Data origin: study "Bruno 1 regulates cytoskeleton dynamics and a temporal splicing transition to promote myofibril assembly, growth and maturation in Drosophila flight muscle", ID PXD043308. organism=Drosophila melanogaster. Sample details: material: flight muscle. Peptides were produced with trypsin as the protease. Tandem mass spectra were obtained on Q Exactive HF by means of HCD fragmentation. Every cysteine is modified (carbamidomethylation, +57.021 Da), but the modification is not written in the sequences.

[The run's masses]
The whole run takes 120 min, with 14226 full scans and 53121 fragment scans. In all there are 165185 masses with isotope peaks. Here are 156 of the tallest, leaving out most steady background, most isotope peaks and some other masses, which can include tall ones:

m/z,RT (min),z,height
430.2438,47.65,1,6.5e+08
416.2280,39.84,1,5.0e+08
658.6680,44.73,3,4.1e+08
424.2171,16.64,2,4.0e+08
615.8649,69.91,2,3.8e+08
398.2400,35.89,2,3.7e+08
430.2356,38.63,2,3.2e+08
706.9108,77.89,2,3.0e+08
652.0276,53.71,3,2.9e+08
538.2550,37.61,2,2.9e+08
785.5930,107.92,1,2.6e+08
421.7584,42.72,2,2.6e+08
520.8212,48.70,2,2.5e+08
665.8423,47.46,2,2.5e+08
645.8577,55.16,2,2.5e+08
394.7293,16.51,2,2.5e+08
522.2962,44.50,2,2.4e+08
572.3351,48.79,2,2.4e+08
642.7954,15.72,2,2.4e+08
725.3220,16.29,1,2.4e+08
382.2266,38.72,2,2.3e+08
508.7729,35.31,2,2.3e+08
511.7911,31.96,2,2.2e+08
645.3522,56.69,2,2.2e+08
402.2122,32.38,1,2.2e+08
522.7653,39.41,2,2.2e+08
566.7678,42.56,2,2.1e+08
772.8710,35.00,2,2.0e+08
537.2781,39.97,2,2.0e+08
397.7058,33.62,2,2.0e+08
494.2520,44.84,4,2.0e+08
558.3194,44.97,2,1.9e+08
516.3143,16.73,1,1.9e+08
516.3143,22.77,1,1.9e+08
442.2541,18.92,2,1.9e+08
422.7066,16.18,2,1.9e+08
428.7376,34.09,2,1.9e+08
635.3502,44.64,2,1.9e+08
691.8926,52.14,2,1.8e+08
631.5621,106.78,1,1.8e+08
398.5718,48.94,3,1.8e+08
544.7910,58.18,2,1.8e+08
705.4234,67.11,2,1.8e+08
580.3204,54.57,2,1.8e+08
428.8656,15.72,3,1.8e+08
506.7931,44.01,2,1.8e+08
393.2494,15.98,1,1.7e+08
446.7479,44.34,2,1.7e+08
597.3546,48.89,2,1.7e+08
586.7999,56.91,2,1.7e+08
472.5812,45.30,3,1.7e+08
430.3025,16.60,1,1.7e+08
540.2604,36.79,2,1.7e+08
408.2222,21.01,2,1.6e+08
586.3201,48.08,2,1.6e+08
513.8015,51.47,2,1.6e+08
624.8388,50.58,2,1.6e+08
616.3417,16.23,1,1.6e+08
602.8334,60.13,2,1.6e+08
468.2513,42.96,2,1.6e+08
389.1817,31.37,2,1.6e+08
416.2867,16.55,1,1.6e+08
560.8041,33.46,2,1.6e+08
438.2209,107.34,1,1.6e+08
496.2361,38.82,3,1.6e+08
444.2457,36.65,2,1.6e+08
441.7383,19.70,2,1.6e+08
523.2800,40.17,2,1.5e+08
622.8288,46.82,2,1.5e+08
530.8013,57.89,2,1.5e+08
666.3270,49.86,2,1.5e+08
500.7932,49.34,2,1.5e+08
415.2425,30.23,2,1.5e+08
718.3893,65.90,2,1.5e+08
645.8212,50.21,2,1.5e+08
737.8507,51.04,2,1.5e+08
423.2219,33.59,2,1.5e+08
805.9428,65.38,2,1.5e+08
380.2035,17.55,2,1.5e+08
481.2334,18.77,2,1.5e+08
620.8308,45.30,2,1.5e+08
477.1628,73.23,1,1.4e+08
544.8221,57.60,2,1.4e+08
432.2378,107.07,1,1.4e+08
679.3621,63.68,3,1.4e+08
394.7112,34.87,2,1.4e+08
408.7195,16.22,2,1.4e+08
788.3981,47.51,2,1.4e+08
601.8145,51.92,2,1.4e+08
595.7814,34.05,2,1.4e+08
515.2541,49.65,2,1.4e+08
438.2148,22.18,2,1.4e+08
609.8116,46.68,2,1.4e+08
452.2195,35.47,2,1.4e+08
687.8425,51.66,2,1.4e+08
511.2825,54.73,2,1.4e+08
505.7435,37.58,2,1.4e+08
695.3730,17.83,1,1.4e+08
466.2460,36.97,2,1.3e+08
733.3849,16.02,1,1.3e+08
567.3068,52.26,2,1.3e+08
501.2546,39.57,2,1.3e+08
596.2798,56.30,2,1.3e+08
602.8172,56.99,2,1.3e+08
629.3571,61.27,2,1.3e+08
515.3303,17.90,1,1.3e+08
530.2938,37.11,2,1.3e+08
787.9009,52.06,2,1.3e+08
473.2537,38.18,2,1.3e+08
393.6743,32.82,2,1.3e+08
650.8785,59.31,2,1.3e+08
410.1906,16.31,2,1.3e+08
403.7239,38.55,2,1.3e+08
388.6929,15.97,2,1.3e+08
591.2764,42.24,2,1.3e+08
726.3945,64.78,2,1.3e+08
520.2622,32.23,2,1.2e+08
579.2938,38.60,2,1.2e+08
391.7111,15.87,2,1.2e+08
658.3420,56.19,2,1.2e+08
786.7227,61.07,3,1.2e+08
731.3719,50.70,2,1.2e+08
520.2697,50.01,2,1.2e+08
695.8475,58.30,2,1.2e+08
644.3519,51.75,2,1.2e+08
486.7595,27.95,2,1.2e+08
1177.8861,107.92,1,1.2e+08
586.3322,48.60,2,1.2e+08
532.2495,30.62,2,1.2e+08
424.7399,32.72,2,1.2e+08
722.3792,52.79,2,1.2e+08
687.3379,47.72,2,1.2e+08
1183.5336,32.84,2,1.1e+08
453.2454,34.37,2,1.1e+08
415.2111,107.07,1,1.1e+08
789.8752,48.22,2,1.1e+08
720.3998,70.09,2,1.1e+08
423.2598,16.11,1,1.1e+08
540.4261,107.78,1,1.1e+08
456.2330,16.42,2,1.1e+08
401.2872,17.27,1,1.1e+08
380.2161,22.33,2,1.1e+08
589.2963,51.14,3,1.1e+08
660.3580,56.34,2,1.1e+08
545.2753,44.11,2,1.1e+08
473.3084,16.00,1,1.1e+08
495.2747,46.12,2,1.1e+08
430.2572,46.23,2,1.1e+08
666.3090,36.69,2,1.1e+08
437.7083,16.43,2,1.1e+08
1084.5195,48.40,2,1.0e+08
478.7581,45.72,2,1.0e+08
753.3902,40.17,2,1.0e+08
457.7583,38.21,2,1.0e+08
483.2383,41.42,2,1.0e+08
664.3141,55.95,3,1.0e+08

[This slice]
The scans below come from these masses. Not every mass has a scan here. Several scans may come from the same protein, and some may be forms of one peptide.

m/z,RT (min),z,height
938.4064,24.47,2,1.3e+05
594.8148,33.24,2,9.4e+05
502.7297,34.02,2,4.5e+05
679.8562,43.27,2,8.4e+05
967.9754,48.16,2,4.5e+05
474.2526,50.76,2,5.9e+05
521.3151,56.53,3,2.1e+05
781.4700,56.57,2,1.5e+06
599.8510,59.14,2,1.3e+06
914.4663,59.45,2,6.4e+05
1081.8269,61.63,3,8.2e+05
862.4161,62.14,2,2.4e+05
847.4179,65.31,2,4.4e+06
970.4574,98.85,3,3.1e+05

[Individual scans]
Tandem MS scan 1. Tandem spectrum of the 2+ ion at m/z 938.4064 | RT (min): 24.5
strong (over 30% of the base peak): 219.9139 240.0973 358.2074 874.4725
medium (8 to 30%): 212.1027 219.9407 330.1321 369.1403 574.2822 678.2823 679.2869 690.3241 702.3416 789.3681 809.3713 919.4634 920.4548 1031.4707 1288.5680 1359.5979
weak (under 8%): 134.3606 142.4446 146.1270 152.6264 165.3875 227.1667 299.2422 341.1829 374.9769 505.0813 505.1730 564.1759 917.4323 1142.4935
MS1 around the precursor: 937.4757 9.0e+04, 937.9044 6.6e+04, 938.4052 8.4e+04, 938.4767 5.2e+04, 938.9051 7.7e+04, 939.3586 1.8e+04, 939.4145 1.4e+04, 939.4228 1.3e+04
Fragment matches: y3 = 358.2074, y5 = 574.2822, y7 = 702.3416, y8 = 789.3681, y9 = 917.4323, y10 = 1031.4707, y12 = 1288.5680, y13 = 1359.5979, y3-NH3 = 341.1829, y11-NH3 = 1142.4935, b2-H2O = 240.0973, b3-H2O = 369.1403
Leading candidate: EQEEAEQNQSGATDPNK picked at isotope +1 (confidence 0.99)

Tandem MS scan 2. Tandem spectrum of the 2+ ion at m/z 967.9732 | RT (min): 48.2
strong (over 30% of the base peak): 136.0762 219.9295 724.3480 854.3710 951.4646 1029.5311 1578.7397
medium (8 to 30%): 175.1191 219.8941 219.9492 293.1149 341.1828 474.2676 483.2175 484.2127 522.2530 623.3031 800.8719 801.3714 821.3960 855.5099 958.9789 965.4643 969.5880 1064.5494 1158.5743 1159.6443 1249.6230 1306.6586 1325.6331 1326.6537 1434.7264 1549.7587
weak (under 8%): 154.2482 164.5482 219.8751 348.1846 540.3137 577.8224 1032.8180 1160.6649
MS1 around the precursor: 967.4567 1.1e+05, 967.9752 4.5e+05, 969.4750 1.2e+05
Fragment matches: y3 = 348.1846, y5 = 522.2530, y6 = 623.3031, y7 = 724.3480, y9 = 951.4646, y10 = 1064.5494, y12 = 1249.6230, y13 = 1306.6586, y14 = 1434.7264, y15 = 1549.7587, b5-H2O = 483.2175, b5-NH3 = 484.2127, b9-NH3 = 854.3710, precursor-H2O(2+) = 958.9789
Leading candidate: QSGLDQGNALNLTTSSSNK (confidence 0.99)

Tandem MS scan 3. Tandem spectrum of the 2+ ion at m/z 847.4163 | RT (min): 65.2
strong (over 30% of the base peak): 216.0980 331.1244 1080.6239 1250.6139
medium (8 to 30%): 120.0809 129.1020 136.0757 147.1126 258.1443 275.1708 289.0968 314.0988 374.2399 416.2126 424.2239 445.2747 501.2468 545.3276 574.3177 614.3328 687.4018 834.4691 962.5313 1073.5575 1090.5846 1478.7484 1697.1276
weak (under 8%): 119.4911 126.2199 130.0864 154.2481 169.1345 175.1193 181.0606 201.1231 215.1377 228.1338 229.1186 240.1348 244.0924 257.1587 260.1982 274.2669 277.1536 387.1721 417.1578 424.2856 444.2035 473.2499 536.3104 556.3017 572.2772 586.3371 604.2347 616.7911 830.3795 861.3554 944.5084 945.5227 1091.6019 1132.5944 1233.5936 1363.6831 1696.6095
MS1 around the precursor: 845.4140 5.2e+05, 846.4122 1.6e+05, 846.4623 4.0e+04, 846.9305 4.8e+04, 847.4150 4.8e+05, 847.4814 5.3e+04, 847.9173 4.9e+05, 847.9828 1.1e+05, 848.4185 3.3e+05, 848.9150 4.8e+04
Fragment matches: y1 = 147.1126, y2 = 275.1708, y3 = 374.2399, y4 = 445.2747, y5 = 574.3177, y6 = 687.4018, y7 = 834.4691, y8 = 962.5313, y9 = 1090.5846, y10 = 1250.6139, y11 = 1363.6831, b2 = 216.0980, b3 = 331.1244, b4 = 444.2035, b5 = 604.2347, y1-H2O = 129.1020, y1-NH3 = 130.0864, y2-H2O = 257.1587, y2-NH3 = 258.1443, y5-H2O = 556.3017, y8-H2O = 944.5084, y8-NH3(2+) = 473.2499, y9-NH3 = 1073.5575, y10-NH3 = 1233.5936, b3-NH3 = 314.0988, a4 = 416.2126, int(DI-CO) = 201.1231, int(VQ) = 228.1338, int(DI) = 229.1186, int(QD) = 244.0924, int(CQ) = 289.0968, F immonium = 120.0809
Leading candidate: SQDICQQFLEAVQK (confidence 0.99)

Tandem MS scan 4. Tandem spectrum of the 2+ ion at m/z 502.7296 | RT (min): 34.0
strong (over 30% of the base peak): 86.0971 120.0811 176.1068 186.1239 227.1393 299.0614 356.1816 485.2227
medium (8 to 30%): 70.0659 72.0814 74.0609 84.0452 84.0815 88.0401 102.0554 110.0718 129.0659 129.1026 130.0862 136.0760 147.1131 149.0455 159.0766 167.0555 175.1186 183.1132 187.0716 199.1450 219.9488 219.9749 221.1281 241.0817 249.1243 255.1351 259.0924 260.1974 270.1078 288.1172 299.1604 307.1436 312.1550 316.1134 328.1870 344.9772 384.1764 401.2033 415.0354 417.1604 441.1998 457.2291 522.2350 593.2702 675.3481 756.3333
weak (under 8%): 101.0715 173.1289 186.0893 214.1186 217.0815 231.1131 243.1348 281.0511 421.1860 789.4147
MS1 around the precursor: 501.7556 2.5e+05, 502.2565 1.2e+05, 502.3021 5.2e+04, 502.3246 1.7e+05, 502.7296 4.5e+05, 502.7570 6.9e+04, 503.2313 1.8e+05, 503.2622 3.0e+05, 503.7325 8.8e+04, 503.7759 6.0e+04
Fragment matches: y1 = 147.1131, y2 = 307.1436, y3 = 421.1860, y4 = 522.2350, y5 = 593.2702, y6 = 756.3333, b2 = 249.1243, y1-H2O = 129.1026, y1-NH3 = 130.0862, b2-H2O = 231.1131, a2 = 221.1281, T immonium = 74.0609, K-NH3 immonium = 84.0815, F immonium = 120.0811, Y immonium = 136.0760
Leading candidate: FTYATNCK (confidence 0.99)

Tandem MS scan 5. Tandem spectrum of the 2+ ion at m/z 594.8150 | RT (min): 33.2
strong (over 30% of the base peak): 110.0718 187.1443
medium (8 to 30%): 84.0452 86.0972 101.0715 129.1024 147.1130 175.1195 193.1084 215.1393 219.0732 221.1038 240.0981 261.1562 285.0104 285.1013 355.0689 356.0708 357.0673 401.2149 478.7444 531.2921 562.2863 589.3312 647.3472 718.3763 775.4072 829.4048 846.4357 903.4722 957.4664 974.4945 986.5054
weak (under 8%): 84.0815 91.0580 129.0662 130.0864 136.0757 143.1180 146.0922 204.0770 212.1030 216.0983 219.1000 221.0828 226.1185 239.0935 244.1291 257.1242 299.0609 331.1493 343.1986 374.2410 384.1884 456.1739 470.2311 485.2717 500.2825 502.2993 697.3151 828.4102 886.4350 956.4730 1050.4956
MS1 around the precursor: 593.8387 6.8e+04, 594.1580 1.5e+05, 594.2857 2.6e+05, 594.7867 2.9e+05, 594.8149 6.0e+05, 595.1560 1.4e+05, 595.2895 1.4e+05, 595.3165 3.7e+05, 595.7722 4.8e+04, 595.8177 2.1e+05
Fragment matches: y1 = 147.1130, y2 = 261.1562, y3 = 374.2410, y4 = 502.2993, y5 = 589.3312, y6 = 718.3763, y7 = 846.4357, y8 = 974.4945, b2 = 215.1393, b3 = 343.1986, y1-H2O = 129.1024, y1-NH3 = 130.0864, y2-NH3 = 244.1291, y4-NH3 = 485.2717, y7-NH3 = 829.4048, y8-H2O = 956.4730, y8-NH3 = 957.4664, y8-H2O(2+) = 478.7444, a2 = 187.1443, E-H2O immonium = 84.0452, K-NH3 immonium = 84.0815, L/I immonium = 86.0972, Q immonium = 101.0715
Leading candidate: TLQQESQLNK (confidence 0.99)
Probable co-eluting peptide: HM(+15.99)QQFVPER/2 at m/z 594.28, with y1 = 175.1195, b2 = 285.1013, y3 = 401.2149, y4 = 500.2825, y6 = 775.4072, y7 = 903.4722

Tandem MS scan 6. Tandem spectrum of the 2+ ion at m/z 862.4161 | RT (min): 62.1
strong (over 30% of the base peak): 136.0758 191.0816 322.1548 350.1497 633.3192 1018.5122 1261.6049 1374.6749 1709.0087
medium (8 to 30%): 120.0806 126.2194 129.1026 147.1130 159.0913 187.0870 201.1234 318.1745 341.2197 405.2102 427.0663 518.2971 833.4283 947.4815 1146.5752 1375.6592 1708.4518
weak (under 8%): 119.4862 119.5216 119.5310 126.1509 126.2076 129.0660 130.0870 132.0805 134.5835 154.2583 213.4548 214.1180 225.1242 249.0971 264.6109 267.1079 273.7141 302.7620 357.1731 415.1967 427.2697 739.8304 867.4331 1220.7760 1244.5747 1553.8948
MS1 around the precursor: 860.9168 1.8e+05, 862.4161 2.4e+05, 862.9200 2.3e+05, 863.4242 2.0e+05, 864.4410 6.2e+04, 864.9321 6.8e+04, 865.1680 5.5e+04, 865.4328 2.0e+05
Fragment matches: y1 = 147.1130, y3 = 318.1745, y4 = 405.2102, y5 = 518.2971, y6 = 633.3192, y8 = 833.4283, y9 = 947.4815, y10 = 1018.5122, y11 = 1146.5752, y12 = 1261.6049, y13 = 1374.6749, b2 = 350.1497, y1-H2O = 129.1026, y1-NH3 = 130.0870, y12-NH3 = 1244.5747, a2 = 322.1548, int(SL) = 201.1234, int(WLD) = 415.1967, Y immonium = 136.0758, W immonium = 159.0913
Leading candidate: YWLDQANSLDLSGNK (confidence 0.99)

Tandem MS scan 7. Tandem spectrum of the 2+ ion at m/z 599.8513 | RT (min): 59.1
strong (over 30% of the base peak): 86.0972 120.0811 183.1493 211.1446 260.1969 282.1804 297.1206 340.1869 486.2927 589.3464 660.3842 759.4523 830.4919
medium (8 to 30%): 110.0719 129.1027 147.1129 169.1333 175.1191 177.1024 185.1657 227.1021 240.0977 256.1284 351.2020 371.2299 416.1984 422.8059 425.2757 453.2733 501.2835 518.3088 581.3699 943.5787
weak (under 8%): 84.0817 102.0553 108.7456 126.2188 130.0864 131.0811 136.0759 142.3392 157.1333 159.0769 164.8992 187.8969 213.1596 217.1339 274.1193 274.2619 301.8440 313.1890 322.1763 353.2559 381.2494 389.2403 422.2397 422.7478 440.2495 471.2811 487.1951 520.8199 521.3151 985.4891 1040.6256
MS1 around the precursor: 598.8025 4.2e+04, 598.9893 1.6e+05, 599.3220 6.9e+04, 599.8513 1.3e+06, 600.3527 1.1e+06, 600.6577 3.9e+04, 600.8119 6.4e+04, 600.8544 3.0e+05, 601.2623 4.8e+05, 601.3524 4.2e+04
Fragment matches: y1 = 175.1191, y4 = 518.3088, y5 = 589.3464, y6 = 660.3842, y7 = 759.4523, y8 = 830.4919, y9 = 943.5787, y10 = 1040.6256, y10(2+) = 520.8199, b2 = 159.0769, b3 = 256.1284, b5 = 440.2495, y4-NH3 = 501.2835, b4-H2O = 351.2020, b5-H2O = 422.2397, a2 = 131.0811, int(PL-CO) = 183.1493, int(PL) = 211.1446, int(APL) = 282.1804, int(AVAA) = 313.1890, int(PLAV) = 381.2494, L/I immonium = 86.0972, F immonium = 120.0811
Leading candidate: SAPLAVAAPFVR (confidence 0.99)

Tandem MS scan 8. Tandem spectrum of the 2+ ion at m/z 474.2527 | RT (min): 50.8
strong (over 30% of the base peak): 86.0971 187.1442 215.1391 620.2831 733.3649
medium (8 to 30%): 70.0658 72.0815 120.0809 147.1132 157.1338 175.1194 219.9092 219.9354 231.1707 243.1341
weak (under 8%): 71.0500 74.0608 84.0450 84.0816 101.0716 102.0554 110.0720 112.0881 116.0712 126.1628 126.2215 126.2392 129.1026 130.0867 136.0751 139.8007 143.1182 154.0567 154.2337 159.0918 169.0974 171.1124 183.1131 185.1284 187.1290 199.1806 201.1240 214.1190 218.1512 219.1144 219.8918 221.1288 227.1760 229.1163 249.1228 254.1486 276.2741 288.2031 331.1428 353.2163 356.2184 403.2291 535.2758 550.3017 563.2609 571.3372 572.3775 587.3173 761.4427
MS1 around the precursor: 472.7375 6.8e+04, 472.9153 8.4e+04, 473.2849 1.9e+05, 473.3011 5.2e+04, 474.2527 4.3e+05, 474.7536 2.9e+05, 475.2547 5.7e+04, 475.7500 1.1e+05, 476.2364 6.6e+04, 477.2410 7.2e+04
Fragment matches: y1 = 175.1194, y3 = 403.2291, y4 = 563.2609, y5 = 620.2831, y6 = 733.3649, b2 = 215.1391, a1 = 74.0608, a2 = 187.1442, int(LG-CO) = 143.1182, int(LG) = 171.1124, int(LL-CO) = 199.1806, int(LD-CO) = 201.1240, int(LL) = 227.1760, int(LD) = 229.1163, int(LGC) = 331.1428, L/I immonium = 86.0971, R-NH3 immonium = 112.0881
Leading candidate: TLLGCLDR (confidence 0.98)

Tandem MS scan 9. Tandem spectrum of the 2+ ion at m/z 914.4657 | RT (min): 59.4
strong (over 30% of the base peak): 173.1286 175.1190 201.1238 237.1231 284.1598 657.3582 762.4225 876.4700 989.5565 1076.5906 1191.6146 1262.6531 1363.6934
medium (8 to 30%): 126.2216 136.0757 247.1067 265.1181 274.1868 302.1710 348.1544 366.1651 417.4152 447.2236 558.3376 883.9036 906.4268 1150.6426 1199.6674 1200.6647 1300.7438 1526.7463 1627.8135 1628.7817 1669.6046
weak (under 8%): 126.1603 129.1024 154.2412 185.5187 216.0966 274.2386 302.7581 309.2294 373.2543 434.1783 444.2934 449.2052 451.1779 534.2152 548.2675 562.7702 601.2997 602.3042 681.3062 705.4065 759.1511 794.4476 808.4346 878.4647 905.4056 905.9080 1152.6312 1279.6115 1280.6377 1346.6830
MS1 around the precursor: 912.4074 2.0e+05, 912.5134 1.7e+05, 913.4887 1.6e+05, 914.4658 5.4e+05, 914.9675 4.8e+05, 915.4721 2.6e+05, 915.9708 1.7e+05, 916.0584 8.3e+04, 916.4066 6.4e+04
Fragment matches: y1 = 175.1190, y2 = 274.1868, y3 = 373.2543, y4 = 444.2934, y5 = 558.3376, y6 = 705.4065, y7 = 762.4225, y8 = 876.4700, y9 = 989.5565, y10 = 1076.5906, y11 = 1191.6146, y12 = 1262.6531, y13 = 1363.6934, y14 = 1526.7463, y15 = 1627.8135, b2 = 201.1238, b3 = 302.1710, y13-NH3 = 1346.6830, b3-H2O = 284.1598, b4-H2O = 447.2236, b5-H2O = 548.2675, a2 = 173.1286, int(TY-CO) = 237.1231, int(TY-H2O) = 247.1067, int(TY) = 265.1181, int(TYT-H2O) = 348.1544, int(TYT) = 366.1651, Y immonium = 136.0757
Leading candidate: TVTYTADSINGFNAVVR (confidence 0.99)

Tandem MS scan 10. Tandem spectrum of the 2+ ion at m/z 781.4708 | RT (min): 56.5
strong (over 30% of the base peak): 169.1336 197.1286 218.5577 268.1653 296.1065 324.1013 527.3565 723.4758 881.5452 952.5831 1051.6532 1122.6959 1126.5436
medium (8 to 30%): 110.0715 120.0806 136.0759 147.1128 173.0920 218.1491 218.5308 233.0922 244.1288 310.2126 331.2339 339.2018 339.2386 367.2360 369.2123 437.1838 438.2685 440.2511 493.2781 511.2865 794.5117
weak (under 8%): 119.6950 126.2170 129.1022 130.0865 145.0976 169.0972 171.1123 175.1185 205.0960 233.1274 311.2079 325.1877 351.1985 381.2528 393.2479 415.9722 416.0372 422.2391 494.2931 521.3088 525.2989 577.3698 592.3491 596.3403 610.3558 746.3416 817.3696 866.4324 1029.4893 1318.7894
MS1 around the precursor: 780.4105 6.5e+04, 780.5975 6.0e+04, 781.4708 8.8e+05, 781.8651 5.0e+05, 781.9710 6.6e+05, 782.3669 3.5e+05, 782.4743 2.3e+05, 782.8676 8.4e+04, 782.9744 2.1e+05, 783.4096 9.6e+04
Fragment matches: y1 = 147.1128, y2 = 218.1491, y3 = 331.2339, y5 = 527.3565, y7 = 723.4758, y8 = 794.5117, y9 = 881.5452, y10 = 952.5831, y11 = 1051.6532, y12 = 1122.6959, b2 = 173.0920, b3 = 244.1288, b5 = 440.2511, b6 = 511.2865, b7 = 610.3558, y1-H2O = 129.1022, y1-NH3 = 130.0865, b5-H2O = 422.2391, b6-H2O = 493.2781, b7-H2O = 592.3491, a2 = 145.0976, int(AP) = 169.0972, int(PV-CO) = 169.1336, int(VA) = 171.1123, int(PV) = 197.1286, int(APV) = 268.1653, int(PVL) = 310.2126, int(AAPV) = 339.2018, int(PVAV) = 367.2360, int(PVLA) = 381.2528, int(PVPV) = 393.2479, int(PVAVA) = 438.2685, int(PVAVAS) = 525.2989, int(PVPVLA) = 577.3698
Leading candidate: TAAPVAVASAPVPVLAK (confidence 0.99)

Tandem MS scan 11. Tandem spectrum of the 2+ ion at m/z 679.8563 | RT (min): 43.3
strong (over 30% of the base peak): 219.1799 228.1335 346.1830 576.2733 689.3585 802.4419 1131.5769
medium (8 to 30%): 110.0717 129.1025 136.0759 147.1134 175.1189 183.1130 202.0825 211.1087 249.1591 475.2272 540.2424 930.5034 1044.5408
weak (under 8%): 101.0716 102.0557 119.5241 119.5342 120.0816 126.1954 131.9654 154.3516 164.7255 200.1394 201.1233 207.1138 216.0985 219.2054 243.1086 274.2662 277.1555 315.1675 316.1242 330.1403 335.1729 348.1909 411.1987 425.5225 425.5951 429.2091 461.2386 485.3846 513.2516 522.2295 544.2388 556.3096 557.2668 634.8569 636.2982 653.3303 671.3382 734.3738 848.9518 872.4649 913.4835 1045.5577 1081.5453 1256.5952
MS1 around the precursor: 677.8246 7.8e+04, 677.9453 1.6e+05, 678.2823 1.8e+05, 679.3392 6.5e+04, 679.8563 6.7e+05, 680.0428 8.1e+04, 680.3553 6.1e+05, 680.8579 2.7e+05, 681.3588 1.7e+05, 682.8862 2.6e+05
Fragment matches: y1 = 175.1189, y3 = 346.1830, y4 = 475.2272, y5 = 576.2733, y6 = 689.3585, y7 = 802.4419, y8 = 930.5034, y9 = 1044.5408, y10 = 1131.5769, b2 = 228.1335, b3 = 315.1675, b4 = 429.2091, b5 = 557.2668, y8-NH3 = 913.4835, b2-NH3 = 211.1087, b4-H2O = 411.1987, b5-NH3 = 540.2424, b6-NH3 = 653.3303, a2 = 200.1394, precursor-NH3(2+) = 671.3382, int(NS) = 202.0825, int(NQ) = 243.1086, int(NSN) = 316.1242, int(SNQ) = 330.1403, Q immonium = 101.0716, E immonium = 102.0557
Leading candidate: LNSNQLITEGNR (confidence 0.99)

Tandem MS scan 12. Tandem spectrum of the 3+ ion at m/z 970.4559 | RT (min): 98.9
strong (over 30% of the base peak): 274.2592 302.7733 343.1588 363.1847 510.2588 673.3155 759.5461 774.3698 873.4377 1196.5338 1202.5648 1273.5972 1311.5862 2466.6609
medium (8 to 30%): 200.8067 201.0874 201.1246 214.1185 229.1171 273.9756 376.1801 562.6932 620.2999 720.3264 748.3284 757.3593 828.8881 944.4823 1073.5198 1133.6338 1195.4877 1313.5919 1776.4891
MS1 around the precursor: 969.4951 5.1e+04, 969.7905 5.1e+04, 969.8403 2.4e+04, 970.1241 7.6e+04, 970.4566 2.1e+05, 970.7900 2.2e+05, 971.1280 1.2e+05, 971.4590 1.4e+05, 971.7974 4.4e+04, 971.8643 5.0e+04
Fragment matches: y3 = 363.1847, y4 = 510.2588, y5 = 673.3155, y6 = 774.3698, y7 = 873.4377, y8 = 944.4823, y9 = 1073.5198, y10 = 1202.5648, y11 = 1273.5972, b12 = 1195.4877, b9-H2O = 748.3284, int(AE) = 201.0874, int(SL) = 201.1246, int(DL) = 229.1171
Leading candidate: YGSAGSTAAWQDLQSLAEEAVTYFSEK (confidence 0.90)

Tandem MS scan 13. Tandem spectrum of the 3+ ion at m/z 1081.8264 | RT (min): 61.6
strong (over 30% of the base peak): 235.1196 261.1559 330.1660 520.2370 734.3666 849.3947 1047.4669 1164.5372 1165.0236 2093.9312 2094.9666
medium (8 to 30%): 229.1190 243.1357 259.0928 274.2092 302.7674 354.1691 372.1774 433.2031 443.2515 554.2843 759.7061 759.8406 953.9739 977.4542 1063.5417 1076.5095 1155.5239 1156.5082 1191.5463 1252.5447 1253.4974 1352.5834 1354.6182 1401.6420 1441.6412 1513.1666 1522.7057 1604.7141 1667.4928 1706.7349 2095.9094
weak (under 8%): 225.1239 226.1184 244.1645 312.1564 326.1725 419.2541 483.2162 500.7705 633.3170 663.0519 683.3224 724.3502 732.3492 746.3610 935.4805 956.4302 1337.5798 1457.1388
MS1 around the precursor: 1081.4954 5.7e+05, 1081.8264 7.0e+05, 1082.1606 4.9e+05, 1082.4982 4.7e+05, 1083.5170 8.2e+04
Fragment matches: y2 = 261.1559, y4 = 433.2031, y5 = 520.2370, y6 = 633.3170, y7 = 734.3666, y8 = 849.3947, y9 = 977.4542, y10 = 1076.5095, y11 = 1191.5463, y12 = 1354.6182, y13 = 1441.6412, y14 = 1604.7141, y18 = 2093.9312, y18(2+) = 1047.4669, y20(2+) = 1164.5372, y25(2+) = 1457.1388, b3 = 330.1660, b4 = 443.2515, y12-NH3 = 1337.5798, y20-H2O(2+) = 1155.5239, y26-NH3(2+) = 1513.1666, b3-H2O = 312.1564, b5-H2O = 554.2843, b6-H2O = 683.3224, int(EL-H2O) = 225.1239, int(PQ) = 226.1184, int(VE) = 229.1190, int(PH) = 235.1196, int(EL) = 243.1357, int(EE) = 259.0928, int(ELE) = 372.1774
Leading candidate: TVELEEVDPHPQYTYSYDVQDTLSGDNK picked at isotope +1 (confidence 0.99)

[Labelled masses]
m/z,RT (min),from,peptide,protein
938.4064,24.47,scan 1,EQEEAEQNQSGATDPNK picked at isotope +1,Nup358
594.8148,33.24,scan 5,TLQQESQLNK,Nup358
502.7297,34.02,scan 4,FTYATNCK,Nup358
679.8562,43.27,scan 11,LNSNQLITEGNR,Nup358
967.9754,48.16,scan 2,QSGLDQGNALNLTTSSSNK,Nup358
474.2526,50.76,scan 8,TLLGCLDR,Nup358
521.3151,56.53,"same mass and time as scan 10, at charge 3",TAAPVAVASAPVPVLAK,Ccp84Ae
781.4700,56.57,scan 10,TAAPVAVASAPVPVLAK,Ccp84Ae
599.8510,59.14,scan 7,SAPLAVAAPFVR,Ccp84Ae
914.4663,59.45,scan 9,TVTYTADSINGFNAVVR,Ccp84Ae
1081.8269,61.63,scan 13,TVELEEVDPHPQYTYSYDVQDTLSGDNK picked at isotope +1,Ccp84Ae
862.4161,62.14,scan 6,YWLDQANSLDLSGNK,Nup358
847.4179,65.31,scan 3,SQDICQQFLEAVQK,Nup358
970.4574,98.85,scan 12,YGSAGSTAAWQDLQSLAEEAVTYFSEK,Nup358

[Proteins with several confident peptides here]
- Scans 1, 2, 3, 4, 5, 6, 8, 11 and 12: 9 peptides of E3 SUMO-protein ligase RanBP2 (Nup358, A0A0B4K7J2). These scans cover residues 119-133, 384-391, 606-617, 692-718, 1277-1293, 1581-1590, 1689-1696, 1722-1735 and 1805-1823 of its 2718 residues.
- Scans 7, 9, 10 and 13: 4 peptides of Ccp84Ae (Ccp84Ae, O97062). These scans cover residues 22-66, 92-108 and 163-174 of its 208 residues.